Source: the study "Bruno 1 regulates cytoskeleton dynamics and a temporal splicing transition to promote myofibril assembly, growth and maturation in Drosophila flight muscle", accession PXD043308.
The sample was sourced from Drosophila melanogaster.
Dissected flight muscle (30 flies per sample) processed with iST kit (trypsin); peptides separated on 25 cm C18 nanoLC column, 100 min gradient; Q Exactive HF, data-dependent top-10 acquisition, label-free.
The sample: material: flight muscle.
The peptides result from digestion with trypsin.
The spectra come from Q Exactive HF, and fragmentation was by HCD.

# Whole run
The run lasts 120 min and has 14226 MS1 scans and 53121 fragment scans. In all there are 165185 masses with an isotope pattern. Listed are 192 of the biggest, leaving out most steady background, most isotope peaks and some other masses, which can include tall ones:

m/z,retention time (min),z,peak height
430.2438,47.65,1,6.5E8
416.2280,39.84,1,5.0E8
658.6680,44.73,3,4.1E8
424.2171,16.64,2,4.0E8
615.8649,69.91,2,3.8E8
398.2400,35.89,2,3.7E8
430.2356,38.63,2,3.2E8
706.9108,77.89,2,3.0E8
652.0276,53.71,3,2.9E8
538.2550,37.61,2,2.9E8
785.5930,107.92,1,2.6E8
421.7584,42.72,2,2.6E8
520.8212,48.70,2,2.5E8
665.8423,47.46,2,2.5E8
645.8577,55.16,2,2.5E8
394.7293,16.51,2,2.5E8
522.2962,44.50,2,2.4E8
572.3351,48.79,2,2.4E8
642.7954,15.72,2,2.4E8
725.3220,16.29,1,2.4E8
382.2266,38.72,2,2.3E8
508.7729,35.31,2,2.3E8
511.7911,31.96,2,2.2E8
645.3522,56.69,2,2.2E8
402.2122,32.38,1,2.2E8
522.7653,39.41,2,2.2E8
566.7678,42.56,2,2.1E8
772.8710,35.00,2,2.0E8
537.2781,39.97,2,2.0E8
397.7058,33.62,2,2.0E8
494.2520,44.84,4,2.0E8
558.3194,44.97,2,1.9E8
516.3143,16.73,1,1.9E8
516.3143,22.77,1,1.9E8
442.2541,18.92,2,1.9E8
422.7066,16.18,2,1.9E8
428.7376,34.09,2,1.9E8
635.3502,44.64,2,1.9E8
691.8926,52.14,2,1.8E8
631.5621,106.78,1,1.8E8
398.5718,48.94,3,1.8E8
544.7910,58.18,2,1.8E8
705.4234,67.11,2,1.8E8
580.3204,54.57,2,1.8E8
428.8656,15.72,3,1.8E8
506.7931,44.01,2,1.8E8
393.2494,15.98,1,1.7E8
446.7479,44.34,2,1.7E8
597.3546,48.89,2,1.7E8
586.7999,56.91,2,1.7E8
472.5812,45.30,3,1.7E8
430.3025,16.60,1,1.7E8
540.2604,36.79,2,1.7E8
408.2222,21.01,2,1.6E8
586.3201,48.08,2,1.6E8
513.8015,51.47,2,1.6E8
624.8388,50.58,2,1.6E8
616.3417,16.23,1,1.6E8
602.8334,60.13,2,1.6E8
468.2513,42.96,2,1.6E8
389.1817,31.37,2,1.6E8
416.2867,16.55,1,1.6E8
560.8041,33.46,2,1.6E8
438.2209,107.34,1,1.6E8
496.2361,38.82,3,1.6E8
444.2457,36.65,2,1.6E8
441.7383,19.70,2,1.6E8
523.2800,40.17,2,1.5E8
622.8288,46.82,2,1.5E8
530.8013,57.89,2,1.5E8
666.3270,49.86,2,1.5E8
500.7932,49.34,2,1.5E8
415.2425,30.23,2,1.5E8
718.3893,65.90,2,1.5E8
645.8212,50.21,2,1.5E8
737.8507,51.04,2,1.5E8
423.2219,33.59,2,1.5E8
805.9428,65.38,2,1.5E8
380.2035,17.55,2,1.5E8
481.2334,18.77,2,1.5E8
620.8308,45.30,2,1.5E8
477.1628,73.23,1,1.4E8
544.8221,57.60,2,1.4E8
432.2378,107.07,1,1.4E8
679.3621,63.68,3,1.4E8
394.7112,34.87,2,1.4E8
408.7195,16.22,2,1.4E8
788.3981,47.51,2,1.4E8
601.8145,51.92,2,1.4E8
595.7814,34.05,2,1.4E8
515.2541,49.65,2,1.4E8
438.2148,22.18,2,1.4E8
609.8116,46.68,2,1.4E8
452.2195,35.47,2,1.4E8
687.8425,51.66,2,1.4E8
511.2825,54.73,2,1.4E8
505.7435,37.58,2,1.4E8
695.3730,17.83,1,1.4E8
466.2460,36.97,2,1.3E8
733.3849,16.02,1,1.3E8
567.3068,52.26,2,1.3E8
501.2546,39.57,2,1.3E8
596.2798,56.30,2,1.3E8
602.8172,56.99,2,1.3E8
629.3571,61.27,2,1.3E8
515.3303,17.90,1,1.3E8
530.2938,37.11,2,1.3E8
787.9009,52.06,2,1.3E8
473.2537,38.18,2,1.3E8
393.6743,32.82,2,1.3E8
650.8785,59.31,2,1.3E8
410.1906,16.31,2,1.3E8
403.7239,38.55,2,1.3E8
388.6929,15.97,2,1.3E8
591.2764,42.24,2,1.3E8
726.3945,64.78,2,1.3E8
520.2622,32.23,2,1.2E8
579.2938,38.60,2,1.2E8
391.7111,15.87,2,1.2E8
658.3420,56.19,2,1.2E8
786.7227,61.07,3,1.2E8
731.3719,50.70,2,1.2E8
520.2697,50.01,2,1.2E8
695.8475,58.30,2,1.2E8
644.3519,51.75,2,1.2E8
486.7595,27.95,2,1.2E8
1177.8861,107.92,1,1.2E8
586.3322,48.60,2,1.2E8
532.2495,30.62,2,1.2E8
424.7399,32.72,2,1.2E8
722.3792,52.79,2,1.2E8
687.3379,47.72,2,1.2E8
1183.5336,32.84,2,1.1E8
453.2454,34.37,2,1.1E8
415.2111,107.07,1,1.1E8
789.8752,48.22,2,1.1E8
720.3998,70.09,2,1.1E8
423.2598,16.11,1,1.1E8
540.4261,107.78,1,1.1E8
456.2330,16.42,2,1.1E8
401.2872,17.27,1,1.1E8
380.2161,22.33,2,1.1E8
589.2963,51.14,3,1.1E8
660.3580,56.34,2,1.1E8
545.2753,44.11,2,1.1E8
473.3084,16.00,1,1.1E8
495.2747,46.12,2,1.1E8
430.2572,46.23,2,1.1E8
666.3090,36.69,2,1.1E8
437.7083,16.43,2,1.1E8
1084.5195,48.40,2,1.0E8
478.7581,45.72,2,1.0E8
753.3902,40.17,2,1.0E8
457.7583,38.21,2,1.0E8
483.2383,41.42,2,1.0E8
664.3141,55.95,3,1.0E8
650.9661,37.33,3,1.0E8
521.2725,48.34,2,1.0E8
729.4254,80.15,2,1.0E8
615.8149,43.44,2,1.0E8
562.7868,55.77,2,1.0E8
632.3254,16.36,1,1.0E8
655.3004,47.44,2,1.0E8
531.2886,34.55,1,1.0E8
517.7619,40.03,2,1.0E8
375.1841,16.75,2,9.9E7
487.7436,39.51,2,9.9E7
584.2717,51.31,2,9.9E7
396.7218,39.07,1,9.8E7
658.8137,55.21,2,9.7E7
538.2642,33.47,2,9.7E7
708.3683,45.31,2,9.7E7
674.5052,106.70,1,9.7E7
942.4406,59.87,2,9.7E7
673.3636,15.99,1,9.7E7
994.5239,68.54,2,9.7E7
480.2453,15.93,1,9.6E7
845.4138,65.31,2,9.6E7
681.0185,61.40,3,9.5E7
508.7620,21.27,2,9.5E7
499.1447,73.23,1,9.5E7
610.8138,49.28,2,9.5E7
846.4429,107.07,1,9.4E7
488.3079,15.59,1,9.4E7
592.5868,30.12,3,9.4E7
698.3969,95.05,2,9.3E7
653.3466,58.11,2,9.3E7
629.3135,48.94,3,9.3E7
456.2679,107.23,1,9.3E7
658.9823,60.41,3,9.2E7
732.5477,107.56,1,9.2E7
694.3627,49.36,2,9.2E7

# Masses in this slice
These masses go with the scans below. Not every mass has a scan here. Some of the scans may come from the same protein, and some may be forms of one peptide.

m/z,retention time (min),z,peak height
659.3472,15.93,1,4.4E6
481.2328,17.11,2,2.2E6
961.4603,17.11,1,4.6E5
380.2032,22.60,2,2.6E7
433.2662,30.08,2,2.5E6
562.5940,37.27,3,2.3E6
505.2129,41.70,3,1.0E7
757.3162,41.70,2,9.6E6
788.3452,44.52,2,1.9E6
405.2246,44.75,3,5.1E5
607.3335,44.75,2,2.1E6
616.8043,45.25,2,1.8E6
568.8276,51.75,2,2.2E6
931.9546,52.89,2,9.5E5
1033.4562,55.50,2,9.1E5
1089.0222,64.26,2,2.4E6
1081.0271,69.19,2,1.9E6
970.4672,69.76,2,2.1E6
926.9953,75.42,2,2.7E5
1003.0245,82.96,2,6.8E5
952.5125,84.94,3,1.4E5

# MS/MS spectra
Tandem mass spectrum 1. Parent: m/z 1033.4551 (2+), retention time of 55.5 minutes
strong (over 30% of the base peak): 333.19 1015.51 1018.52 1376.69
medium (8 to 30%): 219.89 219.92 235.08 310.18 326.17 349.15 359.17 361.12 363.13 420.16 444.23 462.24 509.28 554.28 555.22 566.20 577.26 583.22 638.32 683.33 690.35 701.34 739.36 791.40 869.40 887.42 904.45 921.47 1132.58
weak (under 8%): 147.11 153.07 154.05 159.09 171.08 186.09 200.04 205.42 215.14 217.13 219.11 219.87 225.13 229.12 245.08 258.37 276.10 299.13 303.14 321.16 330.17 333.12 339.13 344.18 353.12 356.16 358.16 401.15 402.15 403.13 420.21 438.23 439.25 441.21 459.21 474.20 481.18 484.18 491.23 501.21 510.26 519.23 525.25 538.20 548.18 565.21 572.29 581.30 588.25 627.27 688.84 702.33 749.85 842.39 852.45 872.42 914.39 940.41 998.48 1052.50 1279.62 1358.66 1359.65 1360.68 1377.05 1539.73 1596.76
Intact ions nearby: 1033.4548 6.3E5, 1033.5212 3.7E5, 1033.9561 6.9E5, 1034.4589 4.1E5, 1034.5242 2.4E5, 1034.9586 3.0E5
Sequences that fit: no peptide assigned

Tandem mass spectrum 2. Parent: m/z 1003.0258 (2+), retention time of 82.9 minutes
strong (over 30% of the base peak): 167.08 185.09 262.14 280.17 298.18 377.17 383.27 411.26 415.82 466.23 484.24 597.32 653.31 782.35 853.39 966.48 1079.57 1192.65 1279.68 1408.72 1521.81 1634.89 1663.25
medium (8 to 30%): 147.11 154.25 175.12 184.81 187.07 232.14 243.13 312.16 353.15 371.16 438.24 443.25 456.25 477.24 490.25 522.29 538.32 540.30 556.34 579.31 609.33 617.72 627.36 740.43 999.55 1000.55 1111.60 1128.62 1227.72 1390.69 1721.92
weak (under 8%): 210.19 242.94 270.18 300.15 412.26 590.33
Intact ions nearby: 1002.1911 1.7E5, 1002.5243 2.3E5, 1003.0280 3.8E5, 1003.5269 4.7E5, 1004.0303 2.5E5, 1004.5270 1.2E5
Sequences that fit:
* GEPSLIESLIIAEYLDDK, probability 0.99
From: Glutathione S transferase O3 (GstO3, Q9VSL2)
Explained peaks:
- 147.11: y1+
- 167.08: int PS-H2O
- 185.09: int PS
- 187.07: b2+
- 243.13: int IE
- 262.14: y2+
- 280.17: int PSL-H2O
- 298.18: int PSL
- 353.15: b4-H2O+
- 371.16: b4+
- 377.17: y3+
- 411.26: int PSLI
- 443.25: int SLIE
- 456.25: a5+
- 466.23: b5-H2O+
- 477.24: int IAEY
- 484.24: b5+
- 490.25: y4+
- 540.30: int PSLIE
- 579.31: b6-H2O+
- 597.32: b6+
- 653.31: y5+
- 782.35: y6+
- 853.39: y7+
- 966.48: y8+
- 1079.57: y9+
- 1192.65: y10+
- 1279.68: y11+
- 1408.72: y12+
- 1521.81: y13+
- 1634.89: y14+
- 1721.92: y15+

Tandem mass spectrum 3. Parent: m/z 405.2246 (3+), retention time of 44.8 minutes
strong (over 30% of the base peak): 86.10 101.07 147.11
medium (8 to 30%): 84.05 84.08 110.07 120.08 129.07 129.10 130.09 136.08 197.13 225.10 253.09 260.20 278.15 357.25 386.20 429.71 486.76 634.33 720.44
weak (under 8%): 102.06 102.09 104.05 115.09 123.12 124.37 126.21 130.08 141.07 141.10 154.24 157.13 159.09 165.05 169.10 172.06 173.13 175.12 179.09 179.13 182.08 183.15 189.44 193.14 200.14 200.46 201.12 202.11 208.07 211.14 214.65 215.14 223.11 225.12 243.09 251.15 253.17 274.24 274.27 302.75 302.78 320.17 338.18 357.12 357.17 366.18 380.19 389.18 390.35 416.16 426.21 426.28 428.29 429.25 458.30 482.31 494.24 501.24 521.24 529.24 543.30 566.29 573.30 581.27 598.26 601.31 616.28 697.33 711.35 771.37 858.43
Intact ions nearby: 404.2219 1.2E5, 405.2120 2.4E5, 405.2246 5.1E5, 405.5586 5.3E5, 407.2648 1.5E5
Sequences that fit:
* GAIDHYVTPIK, probability 0.99
From: Large ribosomal subunit protein uL16m (mRpL16, O46082)
Explained peaks:
- 84.08: immonium K-NH3
- 86.10: immonium L/I
- 101.07: a2+
- 110.07: immonium H
- 129.07: b2+
- 129.10: y1-H2O+
- 130.09: y1-NH3+
- 136.08: immonium Y
- 147.11: y1+
- 173.13: int VT-CO
- 179.13: y3++
- 183.15: int PI-CO
- 201.12: int VT
- 211.14: int PI
- 225.10: int DH-CO
- 253.09: int DH
- 260.20: y2+
- 357.17: b4+
- 357.25: y3+
- 366.18: int IDH
- 416.16: int DHY
- 429.25: y7++
- 458.30: y4+
- 486.76: y8++
- 494.24: b5+
- 529.24: int IDHY
- 543.30: y9++
- 720.44: y6+

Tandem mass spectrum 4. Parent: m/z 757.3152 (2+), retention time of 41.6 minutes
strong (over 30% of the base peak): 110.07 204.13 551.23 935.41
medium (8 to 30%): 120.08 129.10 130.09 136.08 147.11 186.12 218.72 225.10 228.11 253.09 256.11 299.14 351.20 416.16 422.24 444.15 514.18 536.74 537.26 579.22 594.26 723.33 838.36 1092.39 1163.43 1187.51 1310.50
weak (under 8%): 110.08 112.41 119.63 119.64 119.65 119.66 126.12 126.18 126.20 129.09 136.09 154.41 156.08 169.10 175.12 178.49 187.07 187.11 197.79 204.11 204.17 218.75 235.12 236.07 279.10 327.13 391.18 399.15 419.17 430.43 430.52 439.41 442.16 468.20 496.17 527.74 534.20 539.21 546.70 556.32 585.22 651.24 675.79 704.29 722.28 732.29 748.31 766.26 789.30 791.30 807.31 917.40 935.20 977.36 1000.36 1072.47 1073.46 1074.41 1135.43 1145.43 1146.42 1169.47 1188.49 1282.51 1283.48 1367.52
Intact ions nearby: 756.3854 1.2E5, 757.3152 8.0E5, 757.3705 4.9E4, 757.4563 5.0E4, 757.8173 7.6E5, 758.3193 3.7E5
Sequences that fit:
* YYDHPDGEDAFGK, probability 0.99
From: NADH dehydrogenase [ubiquinone] 1 alpha subcomplex subunit 11 (ND-B14.7, Q7JYH3)
Explained peaks:
- 110.07: immonium H
- 120.08: immonium F
- 129.10: y1-H2O+
- 130.09: y1-NH3+
- 136.08: immonium Y
- 147.11: y1+
- 186.12: y2-H2O+
- 187.07: int GE
- 187.11: y2-NH3+
- 204.13: y2+
- 225.10: int DH-CO
- 235.12: int HP
- 253.09: int DH
- 279.10: int YD
- 299.14: a2+
- 327.13: b2+
- 351.20: y3+
- 399.15: int PDGE
- 416.16: int YDH
- 422.24: y4+
- 442.16: b3+
- 514.18: int PDGED
- 527.74: y10-H2O++
- 536.74: y10++
- 537.26: y5+
- 546.70: b9++
- 551.23: a4+
- 579.22: b4+
- 585.22: int PDGEDA
- 594.26: y11++
- 675.79: y12++
- 723.33: y7+
- 748.31: precursor-H2O++
- 791.30: b6+
- 838.36: y8+
- 917.40: y9-H2O+
- 935.41: y9+
- 977.36: b8+
- 1072.47: y10+
- 1092.39: b9+
- 1135.43: a10+
- 1145.43: b10-H2O+
- 1146.42: b10-H2O+ M+1
- 1163.43: b10+
- 1187.51: y11+
- 1282.51: a11+
- 1310.50: b11+
- 1367.52: b12+

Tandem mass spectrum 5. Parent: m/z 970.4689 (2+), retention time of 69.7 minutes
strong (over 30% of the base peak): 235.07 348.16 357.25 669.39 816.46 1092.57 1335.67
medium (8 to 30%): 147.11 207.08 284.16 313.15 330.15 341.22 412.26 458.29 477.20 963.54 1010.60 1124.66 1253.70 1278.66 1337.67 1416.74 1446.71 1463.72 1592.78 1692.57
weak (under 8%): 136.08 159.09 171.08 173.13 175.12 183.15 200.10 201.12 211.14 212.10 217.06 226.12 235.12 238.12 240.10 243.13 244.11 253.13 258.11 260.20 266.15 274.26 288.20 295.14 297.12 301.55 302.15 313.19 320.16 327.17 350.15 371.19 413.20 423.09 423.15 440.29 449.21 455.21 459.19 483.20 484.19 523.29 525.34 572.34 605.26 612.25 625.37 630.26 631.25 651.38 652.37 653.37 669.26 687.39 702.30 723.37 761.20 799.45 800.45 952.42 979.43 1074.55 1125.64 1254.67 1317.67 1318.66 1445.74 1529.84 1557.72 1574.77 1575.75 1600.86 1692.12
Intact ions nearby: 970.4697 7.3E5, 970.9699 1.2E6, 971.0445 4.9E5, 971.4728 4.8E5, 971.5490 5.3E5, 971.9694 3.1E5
Sequences that fit:
* M(+15.99)SIEQGWEFFPNTPIK, probability 0.99
From: NADH dehydrogenase [ubiquinone] 1 alpha subcomplex subunit 11 (ND-B14.7, Q7JYH3)
Explained peaks:
- 147.11: y1+
- 159.09: immonium W
- 171.08: b2-CH4SO+
- 173.13: int SI-CO
- 183.15: int PI-CO
- 201.12: int SI
- 207.08: a2+
- 211.14: int PI
- 212.10: int PN
- 217.06: b2-H2O+
- 235.07: b2+
- 240.10: int EQ-H2O
- 243.13: int IE
- 244.11: int GW
- 258.11: int EQ
- 260.20: y2+
- 284.16: b3-CH4SO+
- 295.14: int PNT-H2O
- 313.15: int PNT
- 320.16: a3+
- 330.15: b3-H2O+
- 348.16: b3+
- 357.25: y3+
- 371.19: int IEQ
- 413.20: b4-CH4SO+
- 440.29: y4-H2O+
- 449.21: a4+
- 458.29: y4+
- 459.19: b4-H2O+
- 477.20: b4+
- 523.29: int PNTPI
- 572.34: y5+
- 605.26: b5+
- 651.38: y6-H2O+
- 652.37: y6-NH3+
- 669.39: y6+
- 816.46: y7+
- 963.54: y8+
- 1074.55: y9-H2O+
- 1092.57: y9+
- 1278.66: y10+
- 1317.67: y11-H2O+
- 1318.66: y11-H2O+ M+1
- 1335.67: y11+
- 1446.71: y12-NH3+
- 1463.72: y12+
- 1574.77: y13-H2O+
- 1575.75: y13-NH3+
- 1592.78: y13+

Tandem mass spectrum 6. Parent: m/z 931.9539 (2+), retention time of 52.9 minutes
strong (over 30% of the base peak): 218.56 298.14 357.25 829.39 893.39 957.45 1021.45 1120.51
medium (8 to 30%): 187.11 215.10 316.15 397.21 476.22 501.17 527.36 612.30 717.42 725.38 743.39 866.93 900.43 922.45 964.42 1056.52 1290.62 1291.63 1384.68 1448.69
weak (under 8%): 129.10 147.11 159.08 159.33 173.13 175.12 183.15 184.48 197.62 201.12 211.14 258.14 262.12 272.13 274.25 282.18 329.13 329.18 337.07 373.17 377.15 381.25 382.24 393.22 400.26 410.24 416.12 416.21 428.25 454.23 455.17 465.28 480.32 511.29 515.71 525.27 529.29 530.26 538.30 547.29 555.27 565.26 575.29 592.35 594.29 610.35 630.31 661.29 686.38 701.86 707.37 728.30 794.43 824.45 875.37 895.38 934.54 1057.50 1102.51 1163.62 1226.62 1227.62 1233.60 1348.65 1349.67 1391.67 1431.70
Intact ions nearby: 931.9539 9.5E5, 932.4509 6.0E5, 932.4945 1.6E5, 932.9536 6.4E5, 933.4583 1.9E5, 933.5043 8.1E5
Sequences that fit:
* DVTVGTGLVGAPAC(+57.02)GDVM(+15.99)K, probability 0.99
From: Iron-sulfur cluster assembly enzyme IscU (IscU, Q9VHK6)
Explained peaks:
- 129.10: y1-H2O+
- 147.11: y1+
- 159.08: int GT
- 173.13: int VT-CO
- 187.11: a2+
- 201.12: int VT
- 215.10: b2+
- 258.14: int TVG
- 272.13: int GDV
- 298.14: b3-H2O+
- 316.15: b3+
- 329.13: int PAC(+57.02)
- 329.18: int GTGL
- 393.22: y3+
- 397.21: b4-H2O+
- 454.23: b5-H2O+
- 501.17: int PAC(+57.02)GD
- 555.27: b6-H2O+
- 565.26: y5+
- 612.30: b7-H2O+
- 630.31: b7+
- 725.38: b8-H2O+
- 743.39: b8+
- 824.45: b9-H2O+
- 829.39: y8-CH4SO+
- 875.37: y8-H2O+
- 893.39: y8+
- 900.43: y9-CH4SO+
- 957.45: y10-CH4SO+
- 964.42: y9+
- 1021.45: y10+
- 1056.52: y11-CH4SO+
- 1102.51: y11-H2O+
- 1120.51: y11+
- 1226.62: y13-CH4SO+
- 1227.62: y13-CH4SO+ M+1
- 1233.60: y12+
- 1290.62: y13+
- 1384.68: y15-CH4SO+
- 1391.67: y14+
- 1448.69: y15+

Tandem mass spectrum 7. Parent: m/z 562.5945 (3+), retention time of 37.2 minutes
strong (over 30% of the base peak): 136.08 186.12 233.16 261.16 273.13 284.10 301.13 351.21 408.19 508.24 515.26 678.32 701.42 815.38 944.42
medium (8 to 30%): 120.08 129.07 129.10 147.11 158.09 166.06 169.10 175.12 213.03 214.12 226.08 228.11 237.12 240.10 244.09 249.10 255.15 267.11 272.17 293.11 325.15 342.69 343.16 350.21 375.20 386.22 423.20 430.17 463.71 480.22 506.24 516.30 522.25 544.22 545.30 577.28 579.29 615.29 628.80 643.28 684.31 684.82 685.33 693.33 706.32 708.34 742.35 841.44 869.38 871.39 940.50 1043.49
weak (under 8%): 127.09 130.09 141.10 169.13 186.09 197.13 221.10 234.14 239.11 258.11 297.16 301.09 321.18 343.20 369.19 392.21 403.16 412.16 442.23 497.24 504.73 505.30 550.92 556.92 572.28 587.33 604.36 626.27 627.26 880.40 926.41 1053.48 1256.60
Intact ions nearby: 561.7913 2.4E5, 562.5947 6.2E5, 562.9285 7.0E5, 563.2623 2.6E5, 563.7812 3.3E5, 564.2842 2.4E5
Sequences that fit:
* YHENVVEHYENPR, probability 0.99
From: Iron-sulfur cluster assembly enzyme IscU (IscU, Q9VHK6)
Explained peaks:
- 136.08: immonium Y
- 158.09: y1-NH3+
- 175.12: y1+
- 186.12: int NV-CO
- 214.12: int NV
- 226.08: int EN-H2O
- 239.11: int HE-CO
- 244.09: int EN
- 249.10: int HE-H2O
- 255.15: y2-NH3+
- 267.11: int HE
- 272.17: y2+
- 273.13: a2+
- 293.11: int YE
- 301.13: b2+
- 369.19: y3-NH3+
- 386.22: y3+
- 408.19: y6++
- 412.16: b3-H2O+
- 430.17: b3+
- 442.23: int ENVV
- 463.71: y7-H2O++
- 480.22: int HENV
- 504.73: b8++
- 508.24: y12+++
- 515.26: y4+
- 522.25: y8++
- 544.22: b4+
- 556.92: precursor-NH3+++
- 615.29: a5+
- 628.80: y10++
- 643.28: b5+
- 678.32: y5+
- 684.82: y11-NH3++
- 693.33: y11++
- 742.35: b6+
- 815.38: y6+
- 871.39: b7+
- 926.41: y7-H2O+
- 944.42: y7+
- 1043.49: y8+
- 1256.60: y10+

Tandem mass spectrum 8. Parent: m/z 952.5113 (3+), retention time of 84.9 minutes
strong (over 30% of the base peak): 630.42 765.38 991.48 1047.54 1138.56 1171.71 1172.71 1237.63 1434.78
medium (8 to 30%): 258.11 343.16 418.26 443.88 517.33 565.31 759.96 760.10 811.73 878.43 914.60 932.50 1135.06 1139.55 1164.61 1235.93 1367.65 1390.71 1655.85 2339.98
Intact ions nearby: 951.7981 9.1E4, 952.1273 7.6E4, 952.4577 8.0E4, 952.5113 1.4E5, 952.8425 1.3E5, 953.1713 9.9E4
Sequences that fit: no reliable match

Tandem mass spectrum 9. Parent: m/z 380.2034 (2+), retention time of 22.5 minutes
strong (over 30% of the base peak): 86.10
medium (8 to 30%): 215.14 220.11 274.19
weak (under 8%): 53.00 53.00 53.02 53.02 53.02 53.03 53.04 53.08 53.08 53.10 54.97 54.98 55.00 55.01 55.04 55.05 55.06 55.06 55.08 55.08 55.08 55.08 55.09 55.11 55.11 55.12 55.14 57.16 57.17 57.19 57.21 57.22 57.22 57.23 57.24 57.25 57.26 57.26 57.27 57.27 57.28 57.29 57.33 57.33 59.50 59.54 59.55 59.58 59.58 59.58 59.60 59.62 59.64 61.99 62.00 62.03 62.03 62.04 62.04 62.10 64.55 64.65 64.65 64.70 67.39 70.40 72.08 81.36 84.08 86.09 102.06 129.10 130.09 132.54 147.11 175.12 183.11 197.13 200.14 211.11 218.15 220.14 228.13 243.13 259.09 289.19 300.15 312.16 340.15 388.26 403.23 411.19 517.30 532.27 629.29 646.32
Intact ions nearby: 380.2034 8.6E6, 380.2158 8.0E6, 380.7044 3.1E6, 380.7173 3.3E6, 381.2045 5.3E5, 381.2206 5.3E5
Sequences that fit:
* LENGQAK, probability 0.65
From: Bip1 protein (bip1, Q9XZU6), if the peptide is right
Explained peaks:
- 84.08: immonium K-NH3
- 86.10: immonium L/I
- 102.06: immonium E
- 129.10: y1-H2O+
- 130.09: y1-NH3+
- 147.11: y1+
- 200.14: y2-H2O+
- 215.14: a2+
- 218.15: y2+
- 243.13: b2+
- 340.15: b3-NH3+
- 403.23: y4+
- 629.29: y6-NH3+
- 646.32: y6+

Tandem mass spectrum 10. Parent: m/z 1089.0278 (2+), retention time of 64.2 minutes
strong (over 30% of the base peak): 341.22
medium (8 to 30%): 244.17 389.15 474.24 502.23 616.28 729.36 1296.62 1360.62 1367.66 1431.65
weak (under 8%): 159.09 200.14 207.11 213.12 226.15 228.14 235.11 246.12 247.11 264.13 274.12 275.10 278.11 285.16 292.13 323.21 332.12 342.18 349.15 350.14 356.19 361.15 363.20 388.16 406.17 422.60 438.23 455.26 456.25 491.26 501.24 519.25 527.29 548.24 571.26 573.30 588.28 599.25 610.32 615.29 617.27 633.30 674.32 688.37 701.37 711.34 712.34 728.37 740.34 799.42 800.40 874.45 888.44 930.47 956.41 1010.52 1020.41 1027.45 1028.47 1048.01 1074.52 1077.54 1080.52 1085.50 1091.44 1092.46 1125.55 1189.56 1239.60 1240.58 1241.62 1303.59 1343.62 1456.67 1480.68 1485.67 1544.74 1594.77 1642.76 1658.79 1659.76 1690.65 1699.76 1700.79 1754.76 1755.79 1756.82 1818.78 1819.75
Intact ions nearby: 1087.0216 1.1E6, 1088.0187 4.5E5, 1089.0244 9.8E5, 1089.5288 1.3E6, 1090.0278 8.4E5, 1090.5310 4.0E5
Sequences that fit:
* QYGGLNIAGNDWTIM(+15.99)ADPPK, probability 0.90
From: NADH dehydrogenase [ubiquinone] 1 alpha subcomplex subunit 11 (ND-B14.7, Q7JYH3)
Explained peaks:
- 159.09: immonium W
- 200.14: int LN-CO
- 226.15: y2-H2O+
- 228.14: int LN
- 244.17: y2+
- 264.13: a2+
- 274.12: b2-H2O+
- 275.10: b2-NH3+
- 278.11: int YGG
- 285.16: int GLN
- 292.13: b2+
- 323.21: y3-H2O+
- 332.12: b3-NH3+
- 341.22: y3+
- 342.18: int GGLN
- 349.15: b3+
- 356.19: int NIAG
- 388.16: b4-H2O+
- 389.15: b4-NH3+
- 406.17: b4+
- 438.23: y4-H2O+
- 456.25: y4+
- 491.26: a5+
- 501.24: b5-H2O+
- 502.23: b5-NH3+
- 519.25: b5+
- 527.29: y5+
- 610.32: y6-CH4SO+
- 615.29: b6-H2O+
- 616.28: b6-NH3+
- 633.30: b6+
- 674.32: y6+
- 728.37: b7-H2O+
- 729.36: b7-NH3+
- 799.42: b8-H2O+
- 800.40: b8-NH3+
- 874.45: b9+
- 888.44: y8+
- 1010.52: y9-CH4SO+
- 1074.52: y9+
- 1080.52: precursor-NH3++
- 1085.50: b11-H2O+
- 1125.55: y10-CH4SO+
- 1189.56: y10+
- 1239.60: y11-CH4SO+
- 1296.62: y12-CH4SO+
- 1303.59: y11+
- 1343.62: y12-NH3+
- 1360.62: y12+
- 1367.66: y13-CH4SO+
- 1431.65: y13+
- 1544.74: y14+
- 1658.79: y15+
- 1818.78: b17-H2O+

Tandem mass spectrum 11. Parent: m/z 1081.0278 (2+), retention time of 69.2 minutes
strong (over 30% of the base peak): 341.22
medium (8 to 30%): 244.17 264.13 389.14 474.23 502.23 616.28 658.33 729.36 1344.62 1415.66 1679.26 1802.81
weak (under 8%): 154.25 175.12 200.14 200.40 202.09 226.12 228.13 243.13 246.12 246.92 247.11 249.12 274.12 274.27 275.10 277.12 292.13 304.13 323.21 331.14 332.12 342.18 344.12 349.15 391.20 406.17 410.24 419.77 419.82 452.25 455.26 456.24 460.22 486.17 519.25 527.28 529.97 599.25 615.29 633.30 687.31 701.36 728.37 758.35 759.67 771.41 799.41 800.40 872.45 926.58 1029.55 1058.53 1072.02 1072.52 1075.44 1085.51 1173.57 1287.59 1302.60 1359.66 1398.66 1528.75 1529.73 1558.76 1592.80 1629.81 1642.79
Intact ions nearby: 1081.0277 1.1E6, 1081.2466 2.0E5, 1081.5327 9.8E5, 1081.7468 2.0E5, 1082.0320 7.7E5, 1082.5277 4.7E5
Compared with scan 10, the neutral mass is about 16.00 Da lighter. Recurring here: that scan's b3+, b4+, b5+, b6+, y2+, y3+, y4+ and y5+. Moved by the same mass: scan 10's y6+ to 658.33, y8+ to 872.45, y9+ to 1058.53, y10+ to 1173.57, y11+ to 1287.59.
Sequences that fit:
* QYGGLNIAGNDWTIMADPPK, probability 0.99
From: NADH dehydrogenase [ubiquinone] 1 alpha subcomplex subunit 11 (ND-B14.7, Q7JYH3)
Explained peaks:
- 200.14: int LN-CO
- 228.13: int LN
- 244.17: y2+
- 264.13: a2+
- 274.12: b2-H2O+
- 275.10: b2-NH3+
- 292.13: b2+
- 323.21: y3-H2O+
- 331.14: b3-H2O+
- 332.12: b3-NH3+
- 341.22: y3+
- 342.18: int GGLN
- 349.15: b3+
- 389.14: b4-NH3+
- 391.20: int YGGL
- 406.17: b4+
- 456.24: y4+
- 502.23: b5-NH3+
- 519.25: b5+
- 527.28: y5+
- 615.29: b6-H2O+
- 616.28: b6-NH3+
- 633.30: b6+
- 658.33: y6+
- 728.37: b7-H2O+
- 729.36: b7-NH3+
- 771.41: y7+
- 799.41: b8-H2O+
- 800.40: b8-NH3+
- 872.45: y8+
- 1058.53: y9+
- 1072.02: precursor-H2O++
- 1072.52: precursor-NH3++
- 1085.51: b11-H2O+
- 1173.57: y10+
- 1287.59: y11+
- 1344.62: y12+
- 1415.66: y13+
- 1528.75: y14+
- 1642.79: y15+
- 1802.81: b17-H2O+

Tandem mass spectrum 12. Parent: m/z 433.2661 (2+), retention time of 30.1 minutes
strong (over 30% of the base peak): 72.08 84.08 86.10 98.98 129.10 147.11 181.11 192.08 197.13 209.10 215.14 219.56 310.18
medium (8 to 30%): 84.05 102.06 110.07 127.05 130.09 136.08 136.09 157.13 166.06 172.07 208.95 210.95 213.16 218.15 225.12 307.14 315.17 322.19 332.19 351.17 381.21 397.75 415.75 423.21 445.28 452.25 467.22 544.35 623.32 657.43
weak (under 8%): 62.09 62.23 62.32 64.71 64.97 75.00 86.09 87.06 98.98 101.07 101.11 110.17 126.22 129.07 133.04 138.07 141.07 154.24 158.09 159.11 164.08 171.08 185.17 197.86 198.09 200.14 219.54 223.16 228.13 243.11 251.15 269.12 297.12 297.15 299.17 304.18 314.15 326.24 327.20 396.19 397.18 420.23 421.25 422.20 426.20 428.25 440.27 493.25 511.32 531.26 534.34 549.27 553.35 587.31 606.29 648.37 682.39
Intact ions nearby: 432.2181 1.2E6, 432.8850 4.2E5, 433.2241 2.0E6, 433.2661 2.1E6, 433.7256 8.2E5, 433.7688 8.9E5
Sequences that fit:
* AHLVLNAK, probability 0.99
From: Glutathione S transferase O3 (GstO3, Q9VSL2)
Explained peaks:
- 72.08: immonium V
- 84.08: immonium K-NH3
- 86.10: immonium L/I
- 87.06: immonium N
- 101.11: immonium K
- 110.07: immonium H
- 129.10: y1-H2O+
- 130.09: y1-NH3+
- 147.11: y1+
- 181.11: a2+
- 200.14: y2-H2O+
- 209.10: b2+
- 218.15: y2+
- 299.17: int LNA
- 304.18: b3-H2O+
- 315.17: y3-NH3+
- 322.19: b3+
- 327.20: int VLN
- 332.19: y3+
- 397.75: y7++
- 421.25: b4+
- 428.25: y4-NH3+
- 445.28: y4+
- 534.34: b5+
- 544.35: y5+
- 657.43: y6+

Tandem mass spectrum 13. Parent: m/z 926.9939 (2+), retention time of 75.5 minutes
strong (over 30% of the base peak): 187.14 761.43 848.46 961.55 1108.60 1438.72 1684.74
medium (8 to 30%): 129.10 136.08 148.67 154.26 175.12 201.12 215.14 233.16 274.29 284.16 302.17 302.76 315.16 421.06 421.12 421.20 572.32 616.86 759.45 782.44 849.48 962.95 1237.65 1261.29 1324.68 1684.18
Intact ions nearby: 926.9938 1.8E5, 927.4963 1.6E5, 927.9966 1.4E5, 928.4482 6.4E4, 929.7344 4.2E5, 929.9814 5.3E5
Sequences that fit:
* TLSLNSEFLSPFALSAR, probability 0.99
From: Protein phosphatase (Dmel\CG12091, Q9W0E2)
Explained peaks:
- 175.12: y1+
- 187.14: a2+
- 201.12: int LS
- 215.14: b2+
- 284.16: b3-H2O+
- 302.17: b3+
- 315.16: int SLN
- 761.43: y7+
- 848.46: y8+
- 961.55: y9+
- 1108.60: y10+
- 1237.65: y11+
- 1324.68: y12+
- 1438.72: y13+

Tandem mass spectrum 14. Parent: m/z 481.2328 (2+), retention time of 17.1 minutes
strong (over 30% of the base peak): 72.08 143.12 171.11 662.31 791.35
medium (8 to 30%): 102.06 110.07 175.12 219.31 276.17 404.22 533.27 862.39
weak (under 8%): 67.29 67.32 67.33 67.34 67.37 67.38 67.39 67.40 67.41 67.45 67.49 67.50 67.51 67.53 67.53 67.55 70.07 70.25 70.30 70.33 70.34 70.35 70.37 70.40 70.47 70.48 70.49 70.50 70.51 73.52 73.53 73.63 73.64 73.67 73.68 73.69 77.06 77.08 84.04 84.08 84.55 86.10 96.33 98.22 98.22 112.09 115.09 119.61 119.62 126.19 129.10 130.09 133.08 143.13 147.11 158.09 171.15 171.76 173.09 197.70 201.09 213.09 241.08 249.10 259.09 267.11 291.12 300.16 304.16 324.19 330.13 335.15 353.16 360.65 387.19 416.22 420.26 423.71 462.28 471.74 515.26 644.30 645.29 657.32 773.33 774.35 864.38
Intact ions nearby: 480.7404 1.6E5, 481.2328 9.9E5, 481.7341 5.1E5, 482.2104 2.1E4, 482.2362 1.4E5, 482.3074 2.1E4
Sequences that fit:
* VAEEEQTR, probability 0.99
From: Large ribosomal subunit protein uL16m (mRpL16, O46082)
Explained peaks:
- 72.08: immonium V
- 84.04: immonium E-H2O
- 102.06: immonium E
- 112.09: immonium R-NH3
- 143.12: a2+
- 158.09: y1-NH3+
- 171.11: b2+
- 173.09: int AE-CO
- 175.12: y1+
- 201.09: int AE
- 241.08: int EE-H2O
- 259.09: int EE
- 276.17: y2+
- 300.16: b3+
- 330.13: int AEE
- 404.22: y3+
- 515.26: y4-H2O+
- 533.27: y4+
- 644.30: y5-H2O+
- 662.31: y5+
- 773.33: y6-H2O+
- 791.35: y6+
- 862.39: y7+

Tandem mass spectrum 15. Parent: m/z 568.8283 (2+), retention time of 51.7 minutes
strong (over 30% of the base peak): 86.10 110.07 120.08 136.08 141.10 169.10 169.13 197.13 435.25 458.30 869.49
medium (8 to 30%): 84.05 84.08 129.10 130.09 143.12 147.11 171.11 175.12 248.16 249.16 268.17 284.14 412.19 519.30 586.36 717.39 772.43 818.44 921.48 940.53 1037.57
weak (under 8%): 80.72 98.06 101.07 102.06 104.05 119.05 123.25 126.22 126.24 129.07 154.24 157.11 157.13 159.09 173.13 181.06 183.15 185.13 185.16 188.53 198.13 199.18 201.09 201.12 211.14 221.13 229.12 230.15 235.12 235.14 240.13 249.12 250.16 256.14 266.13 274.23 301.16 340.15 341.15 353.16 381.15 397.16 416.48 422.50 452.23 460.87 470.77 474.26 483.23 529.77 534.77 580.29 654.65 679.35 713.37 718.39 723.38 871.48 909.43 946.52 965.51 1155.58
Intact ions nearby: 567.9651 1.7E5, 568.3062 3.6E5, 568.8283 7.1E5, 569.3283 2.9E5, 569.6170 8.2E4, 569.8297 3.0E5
Sequences that fit:
* VPAPWQPITK, probability 0.99
From: Large ribosomal subunit protein uL16m (mRpL16, O46082)
Explained peaks:
- 84.05: immonium Q-NH3
- 84.08: immonium K-NH3
- 86.10: immonium L/I
- 101.07: immonium Q
- 129.10: y1-H2O+
- 130.09: y1-NH3+
- 141.10: int PA-CO
- 147.11: y1+
- 159.09: immonium W
- 169.10: int PA
- 169.13: a2+
- 183.15: int PI-CO
- 197.13: b2+
- 211.14: int PI
- 230.15: y2-H2O+
- 248.16: y2+
- 256.14: int PW-CO
- 268.17: b3+
- 284.14: int PW
- 435.25: y7++
- 452.23: int PAPW
- 458.30: y4+
- 470.77: y8++
- 519.30: y9++
- 580.29: int PAPWQ
- 586.36: y5+
- 679.35: b6+
- 723.38: int PWQPIT
- 772.43: y6+
- 869.49: y7+
- 871.48: b8-H2O+
- 940.53: y8+
- 1037.57: y9+

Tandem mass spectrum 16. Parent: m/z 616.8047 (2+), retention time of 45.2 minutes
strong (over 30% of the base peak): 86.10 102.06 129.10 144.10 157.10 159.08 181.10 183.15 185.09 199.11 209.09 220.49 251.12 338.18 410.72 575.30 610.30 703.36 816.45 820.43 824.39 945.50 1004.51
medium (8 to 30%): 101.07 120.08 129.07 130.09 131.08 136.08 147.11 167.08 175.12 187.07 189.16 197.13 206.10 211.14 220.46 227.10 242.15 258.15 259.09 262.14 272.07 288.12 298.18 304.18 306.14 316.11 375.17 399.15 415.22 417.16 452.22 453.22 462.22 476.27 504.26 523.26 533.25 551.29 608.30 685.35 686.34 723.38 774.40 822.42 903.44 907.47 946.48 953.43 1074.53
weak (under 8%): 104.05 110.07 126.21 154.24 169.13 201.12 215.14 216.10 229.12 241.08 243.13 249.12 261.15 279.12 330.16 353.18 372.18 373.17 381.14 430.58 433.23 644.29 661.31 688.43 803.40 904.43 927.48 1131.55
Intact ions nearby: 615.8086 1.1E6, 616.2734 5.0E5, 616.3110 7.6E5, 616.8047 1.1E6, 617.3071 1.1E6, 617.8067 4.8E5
Sequences that fit:
* ETADLQAEIDK, probability 0.99
From: RE27477p (Dmel\CG13295, Q9VRT6)
Explained peaks:
- 86.10: immonium L/I
- 101.07: immonium Q
- 102.06: a1+
- 129.10: y1-H2O+
- 130.09: y1-NH3+
- 147.11: y1+
- 262.14: y2+
- 399.15: b4-H2O+
- 417.16: b4+
- 504.26: y4+
- 575.30: y5+
- 685.35: y6-H2O+
- 686.34: y6-NH3+
- 703.36: y6+
- 816.45: y7+

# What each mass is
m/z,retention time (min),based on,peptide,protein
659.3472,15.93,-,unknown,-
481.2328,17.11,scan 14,VAEEEQTR,mRpL16
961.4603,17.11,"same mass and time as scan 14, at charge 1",VAEEEQTR,mRpL16
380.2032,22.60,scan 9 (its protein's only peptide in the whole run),LENGQAK (uncertain),"bip1, if the peptide is right (rests on one peptide)"
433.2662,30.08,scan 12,AHLVLNAK,GstO3
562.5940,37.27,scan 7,YHENVVEHYENPR,IscU
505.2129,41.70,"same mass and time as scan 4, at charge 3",YYDHPDGEDAFGK,ND-B14.7
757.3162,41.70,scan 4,YYDHPDGEDAFGK,ND-B14.7
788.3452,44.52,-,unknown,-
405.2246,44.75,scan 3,GAIDHYVTPIK,mRpL16
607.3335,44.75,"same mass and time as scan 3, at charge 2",GAIDHYVTPIK,mRpL16
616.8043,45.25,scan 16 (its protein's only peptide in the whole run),ETADLQAEIDK,RE27477p (Q9VRT6) (rests on one peptide)
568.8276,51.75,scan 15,VPAPWQPITK,mRpL16
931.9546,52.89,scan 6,DVTVGTGLVGAPAC(+57.02)GDVM(+15.99)K,IscU
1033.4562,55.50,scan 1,unknown,-
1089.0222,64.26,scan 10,QYGGLNIAGNDWTIM(+15.99)ADPPK,ND-B14.7
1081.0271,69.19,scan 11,QYGGLNIAGNDWTIMADPPK,ND-B14.7
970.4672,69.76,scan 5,M(+15.99)SIEQGWEFFPNTPIK,ND-B14.7
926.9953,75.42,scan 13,TLSLNSEFLSPFALSAR,Protein phosphatase (Q9W0E2)
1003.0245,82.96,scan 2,GEPSLIESLIIAEYLDDK,GstO3
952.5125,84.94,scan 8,unknown,-

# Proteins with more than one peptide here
- Scans 2 and 12: 2 peptides of Glutathione S transferase O3 (GstO3, Q9VSL2). These scans cover residues 36-43 and 80-97 of its 241 residues.
- Scans 3, 14 and 15: 3 peptides of Large ribosomal subunit protein uL16m (mRpL16, O46082). These scans cover residues 136-145, 157-167 and 212-219 of its 254 residues.
- Scans 4, 5, 10 and 11: 3 peptides of NADH dehydrogenase [ubiquinone] 1 alpha subcomplex subunit 11 (ND-B14.7, Q7JYH3). These scans cover residues 8-20 and 126-161 of its 170 residues.
- Scans 6 and 7: 2 peptides of Iron-sulfur cluster assembly enzyme IscU (IscU, Q9VHK6). These scans cover residues 26-38 and 47-65 of its 154 residues.